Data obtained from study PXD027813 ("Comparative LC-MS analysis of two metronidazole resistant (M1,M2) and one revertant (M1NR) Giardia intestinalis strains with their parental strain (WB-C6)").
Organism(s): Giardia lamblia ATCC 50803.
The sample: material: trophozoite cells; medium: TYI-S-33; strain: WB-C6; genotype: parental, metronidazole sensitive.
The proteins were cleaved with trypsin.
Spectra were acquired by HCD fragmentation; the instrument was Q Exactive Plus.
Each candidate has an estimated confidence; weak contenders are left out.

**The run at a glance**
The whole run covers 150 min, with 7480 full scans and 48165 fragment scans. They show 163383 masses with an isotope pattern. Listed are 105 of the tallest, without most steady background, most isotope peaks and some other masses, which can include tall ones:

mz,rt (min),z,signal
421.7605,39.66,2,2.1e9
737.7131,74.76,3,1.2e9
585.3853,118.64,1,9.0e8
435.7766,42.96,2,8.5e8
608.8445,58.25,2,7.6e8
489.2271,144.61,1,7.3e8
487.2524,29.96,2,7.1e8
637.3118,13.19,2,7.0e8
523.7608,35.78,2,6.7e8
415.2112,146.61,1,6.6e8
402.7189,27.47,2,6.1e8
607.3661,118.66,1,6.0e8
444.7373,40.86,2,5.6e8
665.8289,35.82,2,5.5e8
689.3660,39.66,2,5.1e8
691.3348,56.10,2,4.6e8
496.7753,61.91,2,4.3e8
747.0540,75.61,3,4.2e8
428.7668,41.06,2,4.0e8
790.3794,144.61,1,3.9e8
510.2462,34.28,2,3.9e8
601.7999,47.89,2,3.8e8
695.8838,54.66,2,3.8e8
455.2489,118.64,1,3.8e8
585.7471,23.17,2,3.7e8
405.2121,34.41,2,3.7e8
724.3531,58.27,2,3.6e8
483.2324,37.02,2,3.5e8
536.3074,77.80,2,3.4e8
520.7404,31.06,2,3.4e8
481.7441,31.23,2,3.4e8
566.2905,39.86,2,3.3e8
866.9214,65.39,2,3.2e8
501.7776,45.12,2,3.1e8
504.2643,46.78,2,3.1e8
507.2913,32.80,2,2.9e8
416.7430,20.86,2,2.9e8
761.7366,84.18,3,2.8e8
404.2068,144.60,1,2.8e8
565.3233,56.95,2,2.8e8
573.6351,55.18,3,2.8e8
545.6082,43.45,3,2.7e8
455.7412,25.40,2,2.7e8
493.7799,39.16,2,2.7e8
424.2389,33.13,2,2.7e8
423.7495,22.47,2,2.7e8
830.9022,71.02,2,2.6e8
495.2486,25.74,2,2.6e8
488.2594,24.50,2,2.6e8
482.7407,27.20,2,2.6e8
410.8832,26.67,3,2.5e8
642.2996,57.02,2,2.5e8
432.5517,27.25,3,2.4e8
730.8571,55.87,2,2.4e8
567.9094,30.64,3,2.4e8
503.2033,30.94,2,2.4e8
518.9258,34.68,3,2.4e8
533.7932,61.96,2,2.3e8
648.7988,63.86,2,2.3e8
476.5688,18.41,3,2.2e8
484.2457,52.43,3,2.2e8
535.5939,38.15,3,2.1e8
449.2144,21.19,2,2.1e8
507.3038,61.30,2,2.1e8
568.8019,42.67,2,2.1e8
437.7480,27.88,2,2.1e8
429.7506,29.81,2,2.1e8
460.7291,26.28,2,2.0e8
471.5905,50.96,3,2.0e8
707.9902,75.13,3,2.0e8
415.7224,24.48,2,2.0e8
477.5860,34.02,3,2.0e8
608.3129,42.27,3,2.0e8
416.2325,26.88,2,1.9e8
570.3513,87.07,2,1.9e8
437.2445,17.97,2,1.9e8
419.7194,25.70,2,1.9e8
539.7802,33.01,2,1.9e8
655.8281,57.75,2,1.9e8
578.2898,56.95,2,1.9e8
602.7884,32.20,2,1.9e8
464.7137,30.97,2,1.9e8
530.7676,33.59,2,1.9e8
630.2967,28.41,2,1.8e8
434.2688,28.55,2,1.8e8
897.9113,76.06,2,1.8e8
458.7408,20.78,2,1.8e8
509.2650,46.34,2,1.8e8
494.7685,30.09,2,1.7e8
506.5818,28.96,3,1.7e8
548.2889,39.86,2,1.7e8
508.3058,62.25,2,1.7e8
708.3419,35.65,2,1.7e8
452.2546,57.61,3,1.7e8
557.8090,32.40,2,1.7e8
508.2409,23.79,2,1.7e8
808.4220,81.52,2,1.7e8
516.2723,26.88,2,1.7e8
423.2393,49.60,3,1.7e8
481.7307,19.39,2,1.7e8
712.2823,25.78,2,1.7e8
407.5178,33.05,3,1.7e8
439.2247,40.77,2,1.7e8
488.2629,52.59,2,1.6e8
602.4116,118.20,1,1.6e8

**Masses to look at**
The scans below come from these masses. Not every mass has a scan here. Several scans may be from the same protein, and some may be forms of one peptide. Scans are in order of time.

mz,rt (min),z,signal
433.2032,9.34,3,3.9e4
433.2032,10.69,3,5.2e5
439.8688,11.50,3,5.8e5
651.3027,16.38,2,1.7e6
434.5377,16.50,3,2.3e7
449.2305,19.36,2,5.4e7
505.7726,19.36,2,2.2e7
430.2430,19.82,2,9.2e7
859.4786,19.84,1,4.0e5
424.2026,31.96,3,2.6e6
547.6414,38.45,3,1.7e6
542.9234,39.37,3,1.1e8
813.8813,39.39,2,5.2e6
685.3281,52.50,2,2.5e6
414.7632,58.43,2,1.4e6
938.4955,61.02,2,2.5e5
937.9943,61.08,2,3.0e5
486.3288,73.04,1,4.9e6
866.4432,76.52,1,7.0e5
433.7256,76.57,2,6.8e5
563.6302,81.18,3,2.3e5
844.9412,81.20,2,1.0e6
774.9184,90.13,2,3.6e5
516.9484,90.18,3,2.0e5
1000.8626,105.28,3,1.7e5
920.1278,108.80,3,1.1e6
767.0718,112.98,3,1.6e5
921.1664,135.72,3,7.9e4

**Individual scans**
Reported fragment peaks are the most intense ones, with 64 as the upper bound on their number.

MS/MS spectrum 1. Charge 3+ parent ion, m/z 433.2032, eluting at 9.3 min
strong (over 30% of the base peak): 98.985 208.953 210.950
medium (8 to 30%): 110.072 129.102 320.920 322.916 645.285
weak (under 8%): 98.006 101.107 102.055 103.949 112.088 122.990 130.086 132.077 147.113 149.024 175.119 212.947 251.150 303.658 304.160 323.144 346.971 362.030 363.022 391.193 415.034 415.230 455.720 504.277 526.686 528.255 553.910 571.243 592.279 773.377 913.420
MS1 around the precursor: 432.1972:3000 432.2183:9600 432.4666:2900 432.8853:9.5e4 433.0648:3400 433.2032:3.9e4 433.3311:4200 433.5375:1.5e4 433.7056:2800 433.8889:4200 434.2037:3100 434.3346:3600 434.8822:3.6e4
Candidates, best first:
  NC(+57.02)LHKPDEER | 60%
  NC(+57.02)IHKPDEER | 25%
These differ only by I and L, which have the same mass.
Peaks accounted for under the best match:
110.072 → imm(H)
645.285 → y(5)
455.720 → y(7)++
323.144 → y(5)++
175.119 → y(1)
773.377 → y(6)
592.279 → y(9)++
102.055 → imm(E)
304.160 → y(2)
101.107 → imm(K)
112.088 → imm(R-NH3)

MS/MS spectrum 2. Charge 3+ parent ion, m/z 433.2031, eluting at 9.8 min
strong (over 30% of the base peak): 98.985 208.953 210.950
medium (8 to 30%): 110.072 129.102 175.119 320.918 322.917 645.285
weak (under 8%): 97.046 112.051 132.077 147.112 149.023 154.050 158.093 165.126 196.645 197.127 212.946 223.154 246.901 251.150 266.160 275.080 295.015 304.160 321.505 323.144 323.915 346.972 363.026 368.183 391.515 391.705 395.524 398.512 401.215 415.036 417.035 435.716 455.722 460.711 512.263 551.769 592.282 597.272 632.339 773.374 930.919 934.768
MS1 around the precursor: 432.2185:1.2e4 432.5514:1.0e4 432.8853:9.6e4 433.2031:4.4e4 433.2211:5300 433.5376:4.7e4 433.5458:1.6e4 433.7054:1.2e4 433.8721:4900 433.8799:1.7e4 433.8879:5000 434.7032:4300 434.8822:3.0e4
Candidates, best first:
  NC(+57.02)LHKPDEER | 70%
  NC(+57.02)IHKPDEER | 30%
These differ only by I and L, which have the same mass.
Peaks accounted for under the best match:
645.285 → y(5)
110.072 → imm(H)
175.119 → y(1)
304.160 → y(2)
455.722 → y(7)++
323.144 → y(5)++
275.080 → b(2)
512.263 → y(8)++
773.374 → y(6)
592.282 → y(9)++
158.093 → y(1)-NH3

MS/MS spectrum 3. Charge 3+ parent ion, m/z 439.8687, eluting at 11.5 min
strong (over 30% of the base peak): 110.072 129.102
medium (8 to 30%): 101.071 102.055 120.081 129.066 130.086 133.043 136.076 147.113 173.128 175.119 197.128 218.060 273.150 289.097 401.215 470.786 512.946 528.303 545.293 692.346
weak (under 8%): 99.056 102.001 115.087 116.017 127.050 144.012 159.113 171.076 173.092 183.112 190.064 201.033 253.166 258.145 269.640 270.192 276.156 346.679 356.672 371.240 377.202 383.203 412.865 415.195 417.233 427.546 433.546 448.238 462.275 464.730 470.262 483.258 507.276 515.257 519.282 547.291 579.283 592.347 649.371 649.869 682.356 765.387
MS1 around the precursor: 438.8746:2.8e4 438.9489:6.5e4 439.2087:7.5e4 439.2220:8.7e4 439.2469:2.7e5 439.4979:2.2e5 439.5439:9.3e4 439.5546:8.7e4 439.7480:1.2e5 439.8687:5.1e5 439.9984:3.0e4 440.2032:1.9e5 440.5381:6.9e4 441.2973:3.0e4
Candidates, best first:
  C(+57.02)GATVM(+15.99)HPATEK | 99%
Peaks accounted for:
129.102 → y(1)-H2O
110.072 → imm(H)
545.293 → y(5)
133.043 → a(1)
147.113 → y(1)
130.086 → y(1)-NH3
102.055 → imm(E)
218.060 → b(2)
289.097 → b(3)
273.150 → y(5)++
515.257 → y(9)++
415.195 → y(7)++
682.356 → y(6)
483.258 → y(9)-CH4SO++
765.387 → y(7)-CH4SO
377.202 → y(3)
579.283 → y(11)++
448.238 → y(4)
276.156 → y(2)
190.064 → a(2)
258.145 → y(2)-H2O
464.730 → y(8)++

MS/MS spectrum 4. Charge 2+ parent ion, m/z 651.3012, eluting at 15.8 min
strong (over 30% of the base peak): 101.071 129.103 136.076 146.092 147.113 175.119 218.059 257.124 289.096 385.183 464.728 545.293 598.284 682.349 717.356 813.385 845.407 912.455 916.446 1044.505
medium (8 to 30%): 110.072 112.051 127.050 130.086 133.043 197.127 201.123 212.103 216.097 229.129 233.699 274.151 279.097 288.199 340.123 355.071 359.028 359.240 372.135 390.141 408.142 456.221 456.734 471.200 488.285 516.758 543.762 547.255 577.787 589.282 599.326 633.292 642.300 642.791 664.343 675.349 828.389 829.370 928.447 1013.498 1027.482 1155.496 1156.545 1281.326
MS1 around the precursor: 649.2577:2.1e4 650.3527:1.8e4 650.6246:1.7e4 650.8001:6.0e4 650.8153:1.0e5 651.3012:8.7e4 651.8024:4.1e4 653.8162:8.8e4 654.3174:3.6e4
Against scan 3, this peptide measures about 16.00 Da lighter. Recurring here: scan 3's b(2), b(3), y(1), y(5) and y(6). Moved by the same mass, divided by the ion's charge: that scan's y(8)++ to 456.734.
Candidates, best first:
  C(+57.02)GATVMHPATEK | 99%
Peaks accounted for:
545.293 → y(5)
289.096 → b(3)
218.059 → b(2)
129.103 → y(1)-H2O
147.113 → y(1)
682.349 → y(6)
813.385 → y(7)
912.455 → y(8)
1013.498 → y(9)
133.043 → a(1)
130.086 → y(1)-NH3
110.072 → imm(H)
372.135 → b(4)-H2O
642.791 → precursor-NH3++
471.200 → b(5)-H2O
456.734 → y(8)++
1155.496 → b(11)
664.343 → y(6)-H2O
390.141 → b(4)
642.300 → precursor-H2O++

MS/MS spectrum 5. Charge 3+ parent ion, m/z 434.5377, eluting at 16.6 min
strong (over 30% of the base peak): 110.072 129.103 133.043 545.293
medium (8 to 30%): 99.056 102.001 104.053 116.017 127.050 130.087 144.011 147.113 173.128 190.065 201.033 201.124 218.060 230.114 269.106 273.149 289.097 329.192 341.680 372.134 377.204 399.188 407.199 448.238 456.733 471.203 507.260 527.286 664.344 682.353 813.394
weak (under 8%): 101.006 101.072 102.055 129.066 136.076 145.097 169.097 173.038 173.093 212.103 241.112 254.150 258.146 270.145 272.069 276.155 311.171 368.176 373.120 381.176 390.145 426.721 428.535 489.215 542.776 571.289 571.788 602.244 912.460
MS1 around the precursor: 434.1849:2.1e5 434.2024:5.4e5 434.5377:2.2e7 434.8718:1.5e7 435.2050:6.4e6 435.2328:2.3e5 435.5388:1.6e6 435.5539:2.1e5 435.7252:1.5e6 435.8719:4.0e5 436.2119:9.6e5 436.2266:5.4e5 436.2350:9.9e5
Same neutral mass as scan 4, in a different charge state. Recurring here: that scan's b(3), b(4), y(1), y(5), y(6), y(7), y(8) and y(8)++.
Candidates, best first:
  C(+57.02)GATVMHPATEK | 99%
Peaks accounted for:
110.072 → imm(H)
545.293 → y(5)
133.043 → a(1)
129.103 → y(1)-H2O
147.113 → y(1)
173.128 → internal TV-CO
130.087 → y(1)-NH3
813.394 → y(7)
218.060 → b(2)
289.097 → b(3)
273.149 → y(5)++
682.353 → y(6)
269.106 → internal MH
377.204 → y(3)
507.260 → y(9)++
341.680 → y(6)++
471.203 → b(5)-H2O
201.124 → internal TV
407.199 → y(7)++
448.238 → y(4)
456.733 → y(8)++
399.188 → internal PATE
664.344 → y(6)-H2O
190.065 → a(2)
104.053 → imm(M)
527.286 → y(5)-H2O
230.114 → internal GAT
372.134 → b(4)-H2O
368.176 → internal VMH
173.093 → internal AT
169.097 → internal PA
270.145 → internal PAT
602.244 → b(6)-H2O
258.146 → y(2)-H2O
212.103 → internal GAT-H2O
390.145 → b(4)
101.072 → internal GA-CO
542.776 → y(10)++
102.055 → imm(E)
276.155 → y(2)
145.097 → internal AT-CO
571.788 → y(11)++ isotope
129.066 → internal GA
571.289 → y(11)++
912.460 → y(8)
428.535 → precursor-H2O+++
489.215 → b(5)
241.112 → internal MH-CO

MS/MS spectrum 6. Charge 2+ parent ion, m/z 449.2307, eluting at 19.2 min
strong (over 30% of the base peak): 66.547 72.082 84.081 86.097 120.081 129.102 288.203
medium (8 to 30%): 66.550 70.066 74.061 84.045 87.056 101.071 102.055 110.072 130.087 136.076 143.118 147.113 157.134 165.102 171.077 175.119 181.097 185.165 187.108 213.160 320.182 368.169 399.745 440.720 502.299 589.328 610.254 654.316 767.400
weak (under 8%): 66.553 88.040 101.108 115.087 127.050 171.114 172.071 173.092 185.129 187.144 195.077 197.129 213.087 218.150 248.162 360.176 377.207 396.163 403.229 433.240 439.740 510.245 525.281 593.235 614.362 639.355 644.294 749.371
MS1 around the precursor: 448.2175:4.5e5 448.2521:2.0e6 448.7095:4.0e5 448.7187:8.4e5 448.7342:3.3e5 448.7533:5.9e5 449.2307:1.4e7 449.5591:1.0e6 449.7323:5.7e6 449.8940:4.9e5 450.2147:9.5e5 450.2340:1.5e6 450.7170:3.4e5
Candidates, best first:
  SGNHVDIR | 99%
Peaks accounted for:
288.203 → y(2)
86.097 → imm(L/I)
72.082 → imm(V)
110.072 → imm(H)
175.119 → y(1)
610.254 → b(6)
87.056 → imm(N)
440.720 → precursor-NH3++
320.182 → y(5)++
502.299 → y(4)
368.169 → a(4)
639.355 → y(5)
593.235 → b(6)-NH3
403.229 → y(3)
396.163 → b(4)
377.207 → y(6)++
127.050 → b(2)-H2O
88.040 → imm(D)

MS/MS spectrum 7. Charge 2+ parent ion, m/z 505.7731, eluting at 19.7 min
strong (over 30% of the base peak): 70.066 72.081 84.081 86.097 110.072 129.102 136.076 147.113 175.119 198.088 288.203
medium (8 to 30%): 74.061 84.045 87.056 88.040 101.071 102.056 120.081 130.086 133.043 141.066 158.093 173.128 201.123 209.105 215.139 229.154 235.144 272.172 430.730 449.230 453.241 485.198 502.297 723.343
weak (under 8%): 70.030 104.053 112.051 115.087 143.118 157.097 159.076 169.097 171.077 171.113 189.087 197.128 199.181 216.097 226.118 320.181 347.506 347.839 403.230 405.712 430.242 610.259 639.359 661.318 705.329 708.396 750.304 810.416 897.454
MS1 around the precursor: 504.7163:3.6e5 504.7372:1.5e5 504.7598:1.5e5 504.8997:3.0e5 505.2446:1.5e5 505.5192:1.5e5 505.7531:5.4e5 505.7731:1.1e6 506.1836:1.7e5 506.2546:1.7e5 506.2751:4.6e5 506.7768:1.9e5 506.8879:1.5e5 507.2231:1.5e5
Compared with scan 6, this peptide measures about 113.08 Da heavier. The two peak together, so the shorter may have broken off the longer in the ion source. Recurring here: scan 6's y(1), y(2), y(3), y(4), y(5) and y(5)++. Shifted by that mass: scan 6's b(6) to 723.343 (b(7) here).
Candidates, best first:
  LSGNHVDIR | 99%
Peaks accounted for:
86.097 → imm(L/I)
288.203 → y(2)
72.081 → imm(V)
110.072 → imm(H)
175.119 → y(1)
449.230 → y(8)++
173.128 → a(2)
723.343 → b(7)
201.123 → b(2)
87.056 → imm(N)
88.040 → imm(D)
158.093 → y(1)-NH3
502.297 → y(4)
639.359 → y(5)
810.416 → y(7)
403.230 → y(3)
320.181 → y(5)++
705.329 → b(7)-H2O
897.454 → y(8)
405.712 → y(7)++

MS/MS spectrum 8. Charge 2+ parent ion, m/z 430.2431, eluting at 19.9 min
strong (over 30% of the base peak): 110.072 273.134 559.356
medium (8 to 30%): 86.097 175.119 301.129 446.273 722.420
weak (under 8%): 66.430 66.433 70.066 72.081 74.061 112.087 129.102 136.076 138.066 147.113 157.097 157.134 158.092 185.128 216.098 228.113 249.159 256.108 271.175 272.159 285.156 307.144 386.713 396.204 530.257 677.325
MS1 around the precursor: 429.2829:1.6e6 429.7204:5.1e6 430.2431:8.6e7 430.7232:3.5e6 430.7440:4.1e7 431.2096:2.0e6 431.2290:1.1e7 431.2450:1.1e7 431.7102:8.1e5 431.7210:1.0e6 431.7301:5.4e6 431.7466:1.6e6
Candidates, best first:
  HYIGTIR | 95%
Peaks accounted for:
110.072 → imm(H)
559.356 → y(5)
273.134 → a(2)
722.420 → y(6)
301.129 → b(2)
86.097 → imm(L/I)
175.119 → y(1)
446.273 → y(4)
396.204 → b(3)-H2O
136.076 → imm(Y)
74.061 → imm(T)
158.092 → y(1)-NH3
271.175 → y(2)-NH3
112.087 → imm(R-NH3)
272.159 → internal IGT

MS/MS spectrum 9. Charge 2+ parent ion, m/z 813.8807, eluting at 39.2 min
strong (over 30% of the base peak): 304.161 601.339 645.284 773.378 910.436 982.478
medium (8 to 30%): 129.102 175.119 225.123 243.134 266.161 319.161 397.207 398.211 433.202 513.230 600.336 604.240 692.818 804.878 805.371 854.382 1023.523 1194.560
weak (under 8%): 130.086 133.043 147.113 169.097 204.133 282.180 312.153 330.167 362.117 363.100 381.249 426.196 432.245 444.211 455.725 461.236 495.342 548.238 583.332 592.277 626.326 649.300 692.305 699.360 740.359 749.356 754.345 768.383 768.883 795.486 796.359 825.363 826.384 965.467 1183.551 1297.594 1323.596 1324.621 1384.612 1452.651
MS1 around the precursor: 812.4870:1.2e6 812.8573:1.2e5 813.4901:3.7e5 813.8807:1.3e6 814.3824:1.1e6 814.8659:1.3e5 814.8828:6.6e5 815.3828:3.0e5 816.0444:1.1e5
Candidates, best first:
  (+42.01)-SLSNC(+57.02)LHKPDEER | 70%
  (+42.01)-SLSNC(+57.02)IHKPDEER | 30%
These differ only by I and L, which have the same mass.
Peaks accounted for under the best match:
645.284 → y(5)
773.378 → y(6)
982.478 → b(8)
910.436 → y(7)
304.161 → y(2)
433.202 → y(3)
805.371 → precursor-NH3++
175.119 → y(1)
854.382 → b(7)
604.240 → b(5)
266.161 → internal HK
692.818 → y(11)++
804.878 → precursor-H2O++
225.123 → b(2)-H2O
1023.523 → y(8)
1194.560 → b(10)
243.134 → b(2)
749.356 → y(12)++
826.384 → a(7)
1183.551 → y(9)
649.300 → y(10)++
1323.596 → b(11)
426.196 → b(4)-H2O
592.277 → y(9)++
330.167 → b(3)
1297.594 → y(10)
133.043 → imm(C(cam))
312.153 → b(3)-H2O
1452.651 → b(12)
548.238 → y(4)
455.725 → y(7)++
740.359 → y(12)-H2O++
444.211 → b(4)

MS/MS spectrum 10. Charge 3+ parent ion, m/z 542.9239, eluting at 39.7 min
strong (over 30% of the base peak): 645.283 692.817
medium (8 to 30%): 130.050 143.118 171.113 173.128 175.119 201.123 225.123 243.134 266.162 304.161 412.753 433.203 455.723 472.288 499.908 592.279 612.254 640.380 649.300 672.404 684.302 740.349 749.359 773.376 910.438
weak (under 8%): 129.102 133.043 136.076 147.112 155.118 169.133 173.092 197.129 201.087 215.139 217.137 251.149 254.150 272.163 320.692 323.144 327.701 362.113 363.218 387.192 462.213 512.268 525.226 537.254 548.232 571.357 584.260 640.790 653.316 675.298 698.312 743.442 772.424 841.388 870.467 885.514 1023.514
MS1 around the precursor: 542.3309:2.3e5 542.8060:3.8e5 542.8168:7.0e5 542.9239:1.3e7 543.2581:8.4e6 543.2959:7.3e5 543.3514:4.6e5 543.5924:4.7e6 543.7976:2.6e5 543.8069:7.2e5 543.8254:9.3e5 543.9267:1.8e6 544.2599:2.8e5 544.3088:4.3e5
Candidates, best first:
  (+42.01)-SLSNC(+57.02)LHKPDEER | 70%
  (+42.01)-SLSNC(+57.02)IHKPDEER | 30%
These differ only by I and L, which have the same mass.
Peaks accounted for under the best match:
692.817 → y(11)++
645.283 → y(5)
225.123 → b(2)-H2O
649.300 → y(10)++
773.376 → y(6)
749.359 → y(12)++
304.161 → y(2)
433.203 → y(3)
910.438 → y(7)
173.128 → internal LS-CO
740.349 → y(12)-H2O++
592.279 → y(9)++
175.119 → y(1)
455.723 → y(7)++
499.908 → y(12)+++
201.123 → internal LS
684.302 → y(11)-NH3++
266.162 → internal HK
130.050 → b(1)
243.134 → b(2)
387.192 → y(6)++
462.213 → y(11)+++
362.113 → internal SNC(+57.02)
323.144 → y(5)++
640.790 → y(10)-NH3++
512.268 → y(8)++
133.043 → imm(C(cam))
251.149 → internal LH
215.139 → a(2)
1023.514 → y(8)
525.226 → internal NC(+57.02)LH
548.232 → y(4)

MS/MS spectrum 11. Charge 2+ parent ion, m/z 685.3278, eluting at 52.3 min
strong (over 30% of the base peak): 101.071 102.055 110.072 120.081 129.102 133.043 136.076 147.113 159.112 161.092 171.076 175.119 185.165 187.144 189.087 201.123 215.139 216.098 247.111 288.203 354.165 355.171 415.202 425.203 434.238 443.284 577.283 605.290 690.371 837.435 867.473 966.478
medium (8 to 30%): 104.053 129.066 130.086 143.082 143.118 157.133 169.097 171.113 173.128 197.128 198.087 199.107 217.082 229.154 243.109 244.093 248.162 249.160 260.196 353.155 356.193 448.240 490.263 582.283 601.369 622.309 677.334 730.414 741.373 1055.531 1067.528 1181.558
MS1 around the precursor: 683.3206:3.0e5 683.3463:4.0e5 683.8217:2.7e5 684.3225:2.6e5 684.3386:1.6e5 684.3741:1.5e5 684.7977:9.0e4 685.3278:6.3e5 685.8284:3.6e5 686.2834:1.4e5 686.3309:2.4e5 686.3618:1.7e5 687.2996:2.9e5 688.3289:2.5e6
Candidates, best first:
  TSNTEFIEEATK | 99%
Peaks accounted for:
129.102 → y(1)-H2O
837.435 → y(7)
147.113 → y(1)
161.092 → a(2)
120.081 → imm(F)
189.087 → b(2)
102.055 → imm(E)
966.478 → y(8)
690.371 → y(6)
577.283 → y(5)
171.076 → b(2)-H2O
1067.528 → y(9)
130.086 → y(1)-NH3
448.240 → y(4)
1181.558 → y(10)
248.162 → y(2)
582.283 → y(10)-H2O++

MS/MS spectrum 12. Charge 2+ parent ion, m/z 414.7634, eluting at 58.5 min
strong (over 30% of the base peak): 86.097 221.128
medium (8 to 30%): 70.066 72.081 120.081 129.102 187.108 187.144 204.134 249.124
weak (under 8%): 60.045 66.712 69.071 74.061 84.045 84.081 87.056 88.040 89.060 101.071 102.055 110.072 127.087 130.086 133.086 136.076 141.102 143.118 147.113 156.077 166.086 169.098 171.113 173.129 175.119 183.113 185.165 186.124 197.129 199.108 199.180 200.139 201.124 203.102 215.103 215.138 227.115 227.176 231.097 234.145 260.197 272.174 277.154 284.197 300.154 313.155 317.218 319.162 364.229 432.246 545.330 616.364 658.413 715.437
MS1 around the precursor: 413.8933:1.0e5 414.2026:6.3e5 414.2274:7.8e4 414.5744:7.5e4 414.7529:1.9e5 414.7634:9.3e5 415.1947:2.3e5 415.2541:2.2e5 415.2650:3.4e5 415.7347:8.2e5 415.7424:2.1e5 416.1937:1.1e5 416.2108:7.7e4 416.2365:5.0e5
Candidates, best first:
  LGILLDGK | 99%
Peaks accounted for:
86.097 → imm(L/I)
187.108 → y(2)-NH3
204.134 → y(2)
129.102 → y(1)-H2O
84.081 → imm(K-NH3)
545.330 → y(5)
171.113 → b(2)
147.113 → y(1)
319.162 → y(3)
143.118 → a(2)
715.437 → y(7)
130.086 → y(1)-NH3
284.197 → b(3)
432.246 → y(4)
199.180 → internal IL-CO
88.040 → imm(D)
227.176 → internal IL
658.413 → y(6)
186.124 → y(2)-H2O

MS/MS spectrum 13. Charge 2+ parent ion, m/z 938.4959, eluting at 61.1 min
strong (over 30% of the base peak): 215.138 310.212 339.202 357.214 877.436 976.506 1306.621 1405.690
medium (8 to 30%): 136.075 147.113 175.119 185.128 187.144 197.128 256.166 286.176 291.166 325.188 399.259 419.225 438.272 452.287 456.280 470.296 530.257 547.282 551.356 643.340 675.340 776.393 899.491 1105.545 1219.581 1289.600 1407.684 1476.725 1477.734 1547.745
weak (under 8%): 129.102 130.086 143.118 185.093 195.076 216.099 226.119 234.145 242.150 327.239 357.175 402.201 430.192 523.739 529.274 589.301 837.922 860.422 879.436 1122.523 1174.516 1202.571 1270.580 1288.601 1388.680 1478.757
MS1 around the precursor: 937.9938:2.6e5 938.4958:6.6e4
Candidates, best first:
  ITIAAVSNEVTTQQQGSK as its M+1 isotope | 99%
Peaks accounted for:
1306.621 → y(12)
877.436 → y(8)
357.214 → internal TIAA
976.506 → y(9)
310.212 → b(3)-H2O
1405.690 → y(13)
215.138 → b(2)
776.393 → y(7)
1219.581 → y(11)
1477.734 → y(14) isotope
1476.725 → y(14)
291.166 → y(3)
547.282 → y(5)
286.176 → internal TIA
399.259 → b(4)
197.128 → b(2)-H2O
452.287 → b(5)-H2O
675.340 → y(6)
1105.545 → y(10)
470.296 → b(5)
1289.600 → y(12)-NH3
419.225 → y(4)
185.128 → internal IA
256.166 → internal IAA
530.257 → y(5)-NH3
147.113 → y(1)
187.144 → a(2)
551.356 → b(6)-H2O
129.102 → y(1)-H2O
130.086 → y(1)-NH3
529.274 → y(5)-H2O
1288.601 → y(12)-H2O
242.150 → internal AAV
402.201 → y(4)-NH3
430.192 → internal VSNE
1202.571 → y(11)-NH3
234.145 → y(2)

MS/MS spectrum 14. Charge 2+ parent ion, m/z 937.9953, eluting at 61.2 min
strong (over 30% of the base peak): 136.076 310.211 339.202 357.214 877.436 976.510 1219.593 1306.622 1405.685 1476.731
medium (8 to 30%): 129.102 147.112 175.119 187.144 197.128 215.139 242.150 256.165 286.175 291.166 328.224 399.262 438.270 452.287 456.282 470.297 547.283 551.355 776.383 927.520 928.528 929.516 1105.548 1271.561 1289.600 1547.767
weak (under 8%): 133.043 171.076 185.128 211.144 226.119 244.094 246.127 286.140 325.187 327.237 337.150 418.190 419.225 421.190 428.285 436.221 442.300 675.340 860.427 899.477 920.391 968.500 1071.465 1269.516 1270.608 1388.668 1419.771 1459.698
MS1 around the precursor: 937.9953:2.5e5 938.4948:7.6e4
Candidates, best first:
  ITIAAVSNEVTTQQQGSK | 99%
Peaks accounted for:
1306.622 → y(12)
877.436 → y(8)
1405.685 → y(13)
1476.731 → y(14)
357.214 → internal TIAA
310.211 → b(3)-H2O
976.510 → y(9)
1219.593 → y(11)
776.383 → y(7)
215.139 → b(2)
187.144 → a(2)
1105.548 → y(10)
242.150 → internal AAV
291.166 → y(3)
470.297 → b(5)
547.283 → y(5)
1547.767 → y(15)
551.355 → b(6)-H2O
1289.600 → y(12)-NH3
452.287 → b(5)-H2O
147.112 → y(1)
197.128 → b(2)-H2O
129.102 → y(1)-H2O
286.175 → internal TIA
328.224 → b(3)
399.262 → b(4)
256.165 → internal IAA
419.225 → y(4)
675.340 → y(6)
1388.668 → y(13)-NH3
185.128 → internal IA
1459.698 → y(14)-NH3
442.300 → a(5)
899.477 → b(9)
244.094 → internal NE

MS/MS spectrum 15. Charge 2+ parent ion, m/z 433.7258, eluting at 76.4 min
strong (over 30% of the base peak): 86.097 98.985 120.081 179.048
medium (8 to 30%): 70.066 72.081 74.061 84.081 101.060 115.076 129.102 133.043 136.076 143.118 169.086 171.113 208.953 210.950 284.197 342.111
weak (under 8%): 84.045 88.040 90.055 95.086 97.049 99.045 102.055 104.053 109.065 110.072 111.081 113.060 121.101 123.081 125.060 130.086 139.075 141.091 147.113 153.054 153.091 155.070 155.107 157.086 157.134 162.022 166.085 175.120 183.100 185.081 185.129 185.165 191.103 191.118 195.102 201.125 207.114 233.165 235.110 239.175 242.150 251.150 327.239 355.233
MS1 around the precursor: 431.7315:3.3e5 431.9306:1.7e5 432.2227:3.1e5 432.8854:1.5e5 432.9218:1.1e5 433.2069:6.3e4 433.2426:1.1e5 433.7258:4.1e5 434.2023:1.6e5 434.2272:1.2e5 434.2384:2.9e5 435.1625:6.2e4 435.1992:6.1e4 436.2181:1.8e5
Candidates, best first:
  GLLAVAYC(+57.02) | 95%
Peaks accounted for:
86.097 → imm(L/I)
179.048 → y(1)
143.118 → a(2)
136.076 → imm(Y)
72.081 → imm(V)
133.043 → imm(C(cam))
342.111 → y(2)
284.197 → b(3)
171.113 → b(2)
355.233 → b(4)
242.150 → internal AVA
327.239 → a(4)

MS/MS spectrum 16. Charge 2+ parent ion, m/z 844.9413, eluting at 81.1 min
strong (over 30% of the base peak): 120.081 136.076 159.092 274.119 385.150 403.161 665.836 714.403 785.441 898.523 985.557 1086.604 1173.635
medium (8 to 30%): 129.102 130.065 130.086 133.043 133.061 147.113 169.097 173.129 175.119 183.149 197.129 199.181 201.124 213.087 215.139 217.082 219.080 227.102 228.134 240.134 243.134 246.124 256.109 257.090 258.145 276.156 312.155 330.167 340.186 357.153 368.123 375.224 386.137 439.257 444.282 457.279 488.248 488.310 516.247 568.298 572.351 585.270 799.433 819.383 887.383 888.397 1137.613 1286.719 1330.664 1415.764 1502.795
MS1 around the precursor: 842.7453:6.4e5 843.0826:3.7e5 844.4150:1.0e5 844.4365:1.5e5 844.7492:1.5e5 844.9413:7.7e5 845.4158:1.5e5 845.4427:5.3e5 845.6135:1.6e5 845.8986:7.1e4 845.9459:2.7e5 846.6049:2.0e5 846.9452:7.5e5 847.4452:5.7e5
Candidates, best first:
  WSELSTSIAPELVEK | 99%
Peaks accounted for:
714.403 → y(6)
159.092 → imm(W)
785.441 → y(7)
1173.635 → y(11)
385.150 → b(3)-H2O
403.161 → b(3)
1086.604 → y(10)
985.557 → y(9)
898.523 → y(8)
274.119 → b(2)
1286.719 → y(12)
129.102 → y(1)-H2O
215.139 → internal EL-CO
147.113 → y(1)
330.167 → internal SEL
488.310 → y(4)
256.109 → b(2)-H2O
201.124 → internal LS
340.186 → internal PEL
375.224 → y(3)
217.082 → internal SE
227.102 → internal PE
439.257 → internal PELV
276.156 → y(2)
243.134 → internal EL
1415.764 → y(13)
130.086 → y(1)-NH3
516.247 → b(4)
258.145 → y(2)-H2O
246.124 → a(2)
1502.795 → y(14)
585.270 → b(5)-H2O
488.248 → a(4)
173.129 → internal LS-CO
169.097 → internal AP
568.298 → internal PELVE
312.155 → internal SEL-H2O

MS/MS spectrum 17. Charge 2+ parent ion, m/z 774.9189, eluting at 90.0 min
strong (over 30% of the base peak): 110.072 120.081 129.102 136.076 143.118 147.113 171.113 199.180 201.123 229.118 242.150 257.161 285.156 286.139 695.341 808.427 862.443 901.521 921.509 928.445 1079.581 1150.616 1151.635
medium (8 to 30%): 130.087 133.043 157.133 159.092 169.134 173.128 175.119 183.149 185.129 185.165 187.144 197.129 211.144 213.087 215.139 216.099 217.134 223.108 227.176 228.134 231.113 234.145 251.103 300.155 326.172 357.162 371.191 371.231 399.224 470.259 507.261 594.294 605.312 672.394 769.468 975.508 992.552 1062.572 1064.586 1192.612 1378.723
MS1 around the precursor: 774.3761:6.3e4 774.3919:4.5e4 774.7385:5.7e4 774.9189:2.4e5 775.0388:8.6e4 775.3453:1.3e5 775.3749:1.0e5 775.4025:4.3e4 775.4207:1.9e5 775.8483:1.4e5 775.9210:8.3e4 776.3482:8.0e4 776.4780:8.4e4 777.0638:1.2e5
Candidates, best first:
  AVDLASALLTSC(+57.02)ISK | 99%
Peaks accounted for:
286.139 → b(3)
1079.581 → y(10)
143.118 → a(2)
129.102 → y(1)-H2O
808.427 → y(7)
695.341 → y(6)
921.509 → y(8)
1150.616 → y(11)
147.113 → y(1)
171.113 → b(2)
594.294 → y(5)
300.155 → internal DLA
992.552 → y(9)
234.145 → y(2)
130.087 → y(1)-NH3
133.043 → imm(C(cam))
399.224 → b(4)
507.261 → y(4)
470.259 → b(5)
371.231 → a(4)
1378.723 → y(13)

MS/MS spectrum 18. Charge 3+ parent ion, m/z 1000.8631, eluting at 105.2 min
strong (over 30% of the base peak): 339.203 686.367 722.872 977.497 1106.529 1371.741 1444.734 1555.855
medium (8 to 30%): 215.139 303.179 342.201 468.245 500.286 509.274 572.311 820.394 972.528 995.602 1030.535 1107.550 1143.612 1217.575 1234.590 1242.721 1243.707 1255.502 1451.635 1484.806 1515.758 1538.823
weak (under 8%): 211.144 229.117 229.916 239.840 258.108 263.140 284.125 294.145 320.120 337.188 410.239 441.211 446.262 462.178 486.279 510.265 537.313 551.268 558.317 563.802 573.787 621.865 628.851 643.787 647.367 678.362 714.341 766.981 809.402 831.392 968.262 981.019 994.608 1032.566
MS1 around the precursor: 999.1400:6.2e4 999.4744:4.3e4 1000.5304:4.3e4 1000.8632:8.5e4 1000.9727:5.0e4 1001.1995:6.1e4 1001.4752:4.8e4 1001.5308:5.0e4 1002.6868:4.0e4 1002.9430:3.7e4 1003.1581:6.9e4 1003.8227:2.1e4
Candidates, best first: no confident match

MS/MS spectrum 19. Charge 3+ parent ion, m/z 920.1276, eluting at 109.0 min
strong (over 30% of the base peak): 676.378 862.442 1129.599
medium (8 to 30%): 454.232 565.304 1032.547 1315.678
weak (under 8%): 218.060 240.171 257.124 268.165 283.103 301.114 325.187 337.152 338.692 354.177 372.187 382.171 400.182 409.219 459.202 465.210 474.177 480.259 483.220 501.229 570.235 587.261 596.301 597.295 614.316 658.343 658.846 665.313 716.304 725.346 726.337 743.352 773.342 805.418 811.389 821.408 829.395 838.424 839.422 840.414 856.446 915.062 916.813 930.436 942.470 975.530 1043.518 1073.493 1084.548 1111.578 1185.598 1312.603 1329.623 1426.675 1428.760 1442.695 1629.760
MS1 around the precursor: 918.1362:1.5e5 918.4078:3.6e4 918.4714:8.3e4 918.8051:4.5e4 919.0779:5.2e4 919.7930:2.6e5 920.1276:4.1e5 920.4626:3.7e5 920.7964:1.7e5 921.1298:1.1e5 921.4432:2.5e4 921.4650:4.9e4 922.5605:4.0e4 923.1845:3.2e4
Candidates, best first:
  EGNVTLELGC(+57.02)QQIWPGLGEPVASFR as its M+1 isotope | 99%
Peaks accounted for:
1129.599 → y(11)
676.378 → y(6)
862.442 → y(8)
565.304 → y(11)++
1315.678 → y(12)
1032.547 → y(10)
454.232 → internal PGLGE
658.846 → y(12)++ isotope
658.343 → y(12)++
1442.695 → b(13)
856.446 → b(8)
301.114 → b(3)
268.165 → internal PGL
596.301 → b(6)-H2O
726.337 → b(7)-NH3
975.530 → y(9)
743.352 → b(7)
805.418 → y(7)
474.177 → internal GC(+57.02)QQ
839.422 → b(8)-NH3
283.103 → b(3)-H2O
372.187 → a(4)
483.220 → b(5)-H2O
725.346 → b(7)-H2O
1428.760 → y(13)
501.229 → b(5)
614.316 → b(6)
400.182 → b(4)
409.219 → y(3)
338.692 → y(6)++
480.259 → y(4)
459.202 → internal LGC(+57.02)Q
942.470 → y(17)-H2O++
1073.493 → b(10)
325.187 → internal PGLG
218.060 → internal GC(+57.02)
838.424 → b(8)-H2O
382.171 → b(4)-H2O
257.124 → internal QQ

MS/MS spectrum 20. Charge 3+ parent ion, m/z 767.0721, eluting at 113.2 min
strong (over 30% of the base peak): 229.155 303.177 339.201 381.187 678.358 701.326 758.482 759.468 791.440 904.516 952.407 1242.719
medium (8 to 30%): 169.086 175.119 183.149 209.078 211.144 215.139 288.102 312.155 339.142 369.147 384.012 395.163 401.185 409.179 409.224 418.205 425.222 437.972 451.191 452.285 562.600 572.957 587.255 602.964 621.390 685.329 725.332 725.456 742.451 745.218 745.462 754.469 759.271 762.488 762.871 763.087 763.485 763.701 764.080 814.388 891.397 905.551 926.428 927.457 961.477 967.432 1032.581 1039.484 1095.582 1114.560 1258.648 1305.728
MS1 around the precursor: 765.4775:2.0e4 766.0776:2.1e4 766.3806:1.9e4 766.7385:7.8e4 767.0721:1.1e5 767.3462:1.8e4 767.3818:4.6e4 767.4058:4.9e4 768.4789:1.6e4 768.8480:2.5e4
Candidates, best first:
  QEETPGTAIEPLQLIFLDQR as its M+1 isotope | 90%
Peaks accounted for:
303.177 → y(2)
678.358 → y(5)
1242.719 → y(10)
791.440 → y(6)
904.516 → y(7)
339.201 → internal PLQ
1032.581 → y(8)
175.119 → y(1)
418.205 → y(3)
452.285 → internal PLQL

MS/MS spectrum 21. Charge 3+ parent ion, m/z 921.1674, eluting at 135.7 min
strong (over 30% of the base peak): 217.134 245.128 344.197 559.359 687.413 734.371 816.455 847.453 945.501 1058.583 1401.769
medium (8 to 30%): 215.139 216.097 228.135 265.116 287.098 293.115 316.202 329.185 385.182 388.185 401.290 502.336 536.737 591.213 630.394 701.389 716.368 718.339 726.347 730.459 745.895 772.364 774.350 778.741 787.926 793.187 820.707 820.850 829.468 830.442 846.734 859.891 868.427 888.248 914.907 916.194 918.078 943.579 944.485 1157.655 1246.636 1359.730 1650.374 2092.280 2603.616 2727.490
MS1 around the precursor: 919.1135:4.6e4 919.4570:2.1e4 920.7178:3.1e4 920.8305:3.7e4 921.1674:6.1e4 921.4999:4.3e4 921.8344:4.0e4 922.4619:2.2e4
Candidates, best first:
  EYLSQLIINGDLPFVIEEGAGTLIR as its M+1 isotope | 99%
Peaks accounted for:
687.413 → y(7)
1058.583 → y(10)
945.501 → y(9)
559.359 → y(5)
1401.769 → y(13)
816.455 → y(8)
847.453 → b(7)
217.134 → internal PF-CO
734.371 → b(6)
344.197 → internal PFV
245.128 → internal PF
716.368 → b(6)-H2O
1157.655 → y(11)
1246.636 → b(11)
701.389 → y(13)++
1359.730 → b(12)
502.336 → y(4)
830.442 → b(7)-NH3
388.185 → b(3)-H2O
265.116 → a(2)
215.139 → internal TL
630.394 → y(6)
287.098 → internal NGD
228.135 → internal IN
293.115 → b(2)
216.097 → internal SQ
329.185 → internal LSQ
401.290 → y(3)

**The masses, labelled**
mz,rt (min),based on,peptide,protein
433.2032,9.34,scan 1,NC(+57.02)LHKPDEER (I or L uncertain),Superoxide reductase (Desulfoferredoxin) (A0A644EY12)
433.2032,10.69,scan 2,NC(+57.02)LHKPDEER (I or L uncertain),Superoxide reductase (Desulfoferredoxin) (A0A644EY12)
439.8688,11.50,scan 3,C(+57.02)GATVM(+15.99)HPATEK,Superoxide reductase (Desulfoferredoxin) (A0A644EY12)
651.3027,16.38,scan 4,C(+57.02)GATVMHPATEK,Superoxide reductase (Desulfoferredoxin) (A0A644EY12)
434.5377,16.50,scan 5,C(+57.02)GATVMHPATEK,Superoxide reductase (Desulfoferredoxin) (A0A644EY12)
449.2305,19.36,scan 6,SGNHVDIR,Superoxide reductase (Desulfoferredoxin) (A0A644EY12)
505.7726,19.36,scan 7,LSGNHVDIR,Superoxide reductase (Desulfoferredoxin) (A0A644EY12)
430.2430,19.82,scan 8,HYIGTIR,Superoxide reductase (Desulfoferredoxin) (A0A644EY12)
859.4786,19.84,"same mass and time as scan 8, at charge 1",HYIGTIR,Superoxide reductase (Desulfoferredoxin) (A0A644EY12)
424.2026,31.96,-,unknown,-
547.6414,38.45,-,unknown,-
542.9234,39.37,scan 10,(+42.01)-SLSNC(+57.02)LHKPDEER (I or L uncertain),Superoxide reductase (Desulfoferredoxin) (A0A644EY12)
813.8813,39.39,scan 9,(+42.01)-SLSNC(+57.02)LHKPDEER (I or L uncertain),Superoxide reductase (Desulfoferredoxin) (A0A644EY12)
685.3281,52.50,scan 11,TSNTEFIEEATK,26S proteasome regulatory complex component (A8BQ17)
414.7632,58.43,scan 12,LGILLDGK,26S proteasome regulatory complex component (A8BQ17)
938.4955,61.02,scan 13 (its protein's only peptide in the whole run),ITIAAVSNEVTTQQQGSK as its M+1 isotope,Uncharacterized protein (A0A644F6X0) (rests on one peptide)
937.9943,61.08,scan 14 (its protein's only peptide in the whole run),ITIAAVSNEVTTQQQGSK,Uncharacterized protein (A0A644F6X0) (rests on one peptide)
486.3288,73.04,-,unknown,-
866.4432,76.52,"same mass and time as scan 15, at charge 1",GLLAVAYC(+57.02),Superoxide reductase (Desulfoferredoxin) (A0A644EY12)
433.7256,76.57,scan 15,GLLAVAYC(+57.02),Superoxide reductase (Desulfoferredoxin) (A0A644EY12)
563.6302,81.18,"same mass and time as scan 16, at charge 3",WSELSTSIAPELVEK,26S proteasome regulatory complex component (A8BQ17)
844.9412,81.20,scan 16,WSELSTSIAPELVEK,26S proteasome regulatory complex component (A8BQ17)
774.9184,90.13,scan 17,AVDLASALLTSC(+57.02)ISK,26S proteasome regulatory complex component (A8BQ17)
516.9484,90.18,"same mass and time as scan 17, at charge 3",AVDLASALLTSC(+57.02)ISK,26S proteasome regulatory complex component (A8BQ17)
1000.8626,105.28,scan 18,unknown,-
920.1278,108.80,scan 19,EGNVTLELGC(+57.02)QQIWPGLGEPVASFR as its M+1 isotope,Superoxide reductase (Desulfoferredoxin) (A0A644EY12)
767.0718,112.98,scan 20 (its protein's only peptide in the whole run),QEETPGTAIEPLQLIFLDQR as its M+1 isotope,Uncharacterized protein (A0A644F6X0) (rests on one peptide)
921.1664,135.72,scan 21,EYLSQLIINGDLPFVIEEGAGTLIR as its M+1 isotope,26S proteasome regulatory complex component (A8BQ17)

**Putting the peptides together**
- Scans 1, 2, 3, 4, 5, 6, 7, 8, 9, 10, 15 and 19: 8 peptides of Superoxide reductase (Desulfoferredoxin) (GL50803_0061550, A0A644EY12). These scans cover residues 2-14, 25-52, 59-83 and 92-99 of its 111 residues.
- Scans 11, 12, 16, 17 and 21: 5 peptides of 26S proteasome regulatory complex component (GL50803_0016659, A8BQ17). These scans cover residues 34-48, 278-285, 355-379 and 385-411 of its 414 residues.
- Scans 13, 14 and 20: 2 peptides of Uncharacterized protein (GL50803_0017374, A0A644F6X0). These scans cover residues 51-70 and 274-291 of its 332 residues.